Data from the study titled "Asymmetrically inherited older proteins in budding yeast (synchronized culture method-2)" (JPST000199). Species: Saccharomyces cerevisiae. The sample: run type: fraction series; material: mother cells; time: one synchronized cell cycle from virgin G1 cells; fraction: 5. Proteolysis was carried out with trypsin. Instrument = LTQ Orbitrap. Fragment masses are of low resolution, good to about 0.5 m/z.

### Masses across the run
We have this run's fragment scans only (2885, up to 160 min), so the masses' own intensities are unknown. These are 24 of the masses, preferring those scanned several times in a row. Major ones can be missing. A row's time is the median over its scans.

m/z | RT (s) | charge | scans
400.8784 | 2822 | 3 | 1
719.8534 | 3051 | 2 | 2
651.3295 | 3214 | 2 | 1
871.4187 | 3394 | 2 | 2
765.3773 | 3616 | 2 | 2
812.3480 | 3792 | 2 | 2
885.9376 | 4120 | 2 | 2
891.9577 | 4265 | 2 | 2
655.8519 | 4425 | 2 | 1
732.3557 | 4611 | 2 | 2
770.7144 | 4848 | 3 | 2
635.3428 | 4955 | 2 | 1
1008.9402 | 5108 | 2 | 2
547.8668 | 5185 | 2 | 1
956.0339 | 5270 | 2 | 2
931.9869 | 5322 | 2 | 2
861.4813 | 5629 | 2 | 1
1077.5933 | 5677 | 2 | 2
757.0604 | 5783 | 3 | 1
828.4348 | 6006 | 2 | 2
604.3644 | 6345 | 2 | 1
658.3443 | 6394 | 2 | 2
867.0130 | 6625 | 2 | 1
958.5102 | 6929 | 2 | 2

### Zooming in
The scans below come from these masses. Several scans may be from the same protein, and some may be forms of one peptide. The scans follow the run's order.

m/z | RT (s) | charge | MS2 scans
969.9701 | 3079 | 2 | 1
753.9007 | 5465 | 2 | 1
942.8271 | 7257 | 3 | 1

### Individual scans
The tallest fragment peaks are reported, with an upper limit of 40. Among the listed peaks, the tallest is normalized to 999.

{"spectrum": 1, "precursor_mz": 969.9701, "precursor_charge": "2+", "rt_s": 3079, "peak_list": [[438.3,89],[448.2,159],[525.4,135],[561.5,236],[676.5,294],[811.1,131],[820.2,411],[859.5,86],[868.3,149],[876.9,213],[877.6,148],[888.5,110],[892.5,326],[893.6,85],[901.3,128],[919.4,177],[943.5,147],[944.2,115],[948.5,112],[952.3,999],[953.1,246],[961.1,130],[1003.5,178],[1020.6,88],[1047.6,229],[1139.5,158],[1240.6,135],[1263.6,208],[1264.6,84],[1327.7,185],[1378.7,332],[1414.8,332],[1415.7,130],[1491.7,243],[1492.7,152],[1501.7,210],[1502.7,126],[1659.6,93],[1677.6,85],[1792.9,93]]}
Call: SVNHSSSTLQTDDISVDK(+6) - very likely, 90%
Protein: Actin cytoskeleton-regulatory complex protein PAN1 (PAN1, P32521)
Marked peaks:
1139.5: y10
1240.6: y11
1327.7: y12
1414.8: y13
1501.7: y14
820.2: y15++
876.9: y16++
438.3: b4
525.4: b5
561.5: y10-H2O++
811.1: y15-H2O++
961.1: p-H2O++
1415.7: y13 isotope
1502.7: y14 isotope

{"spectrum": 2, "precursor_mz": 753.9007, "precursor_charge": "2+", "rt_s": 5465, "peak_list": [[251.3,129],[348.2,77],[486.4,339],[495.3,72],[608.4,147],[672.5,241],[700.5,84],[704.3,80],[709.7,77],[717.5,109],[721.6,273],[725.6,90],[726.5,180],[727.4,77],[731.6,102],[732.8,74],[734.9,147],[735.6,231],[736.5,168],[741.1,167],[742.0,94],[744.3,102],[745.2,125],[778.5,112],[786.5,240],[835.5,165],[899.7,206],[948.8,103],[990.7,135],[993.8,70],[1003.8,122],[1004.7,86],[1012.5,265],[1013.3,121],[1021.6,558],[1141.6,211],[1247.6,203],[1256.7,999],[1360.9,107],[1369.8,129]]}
Call: HIDELLNWPELK - near certain, 99%
Protein: Uncharacterized oxidoreductase YJR096W (YJR096W, P47137)
Marked peaks:
486.4: y4
672.5: y5
786.5: y6
899.7: y7
1141.6: y9
1256.7: y10
1369.8: y11
251.3: b2
495.3: b4
608.4: b5
721.6: b6
835.5: b7
1021.6: b8
1247.6: b10
1360.9: b11
348.2: b3-H2O
993.8: a8
745.2: p-H2O++

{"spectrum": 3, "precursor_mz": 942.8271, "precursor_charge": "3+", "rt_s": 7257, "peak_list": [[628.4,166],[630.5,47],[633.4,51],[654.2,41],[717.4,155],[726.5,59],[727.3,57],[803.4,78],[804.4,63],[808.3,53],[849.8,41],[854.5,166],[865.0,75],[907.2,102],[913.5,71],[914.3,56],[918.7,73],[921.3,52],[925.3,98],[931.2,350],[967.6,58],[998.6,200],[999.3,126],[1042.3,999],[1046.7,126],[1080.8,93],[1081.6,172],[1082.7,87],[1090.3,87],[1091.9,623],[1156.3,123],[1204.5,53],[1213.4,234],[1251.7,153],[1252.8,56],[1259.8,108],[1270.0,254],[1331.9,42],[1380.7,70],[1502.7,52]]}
Call: QC(cam)LNEVSGLQYIDLLLIHSPLEGSK - near certain, 99%
Protein: Uncharacterized oxidoreductase YJR096W (YJR096W, P47137)
Marked peaks:
630.5: y6
717.4: y7
854.5: y8
967.6: y9
1080.8: y10
654.2: y12++
849.8: y15++
913.5: y16++
998.6: y18++
1042.3: y19++
1091.9: y20++
1156.3: y21++
1213.4: y22++
1270.0: y23++
628.4: b5-NH3
726.5: b6-H2O
1502.7: b13-H2O
865.0: b15-H2O++
1046.7: b18-H2O++
1090.3: b19-H2O++
1259.8: b22-H2O++
1331.9: b24-H2O++

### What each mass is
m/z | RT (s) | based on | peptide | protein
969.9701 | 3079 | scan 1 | SVNHSSSTLQTDDISVDK(+6) | PAN1
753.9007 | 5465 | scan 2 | HIDELLNWPELK | YJR096W
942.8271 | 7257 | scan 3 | QC(cam)LNEVSGLQYIDLLLIHSPLEGSK | YJR096W

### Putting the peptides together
- Scans 2 and 3: 2 peptides of Uncharacterized oxidoreductase YJR096W (YJR096W, P47137). These scans cover residues 98-122 and 152-163 of its 282 residues.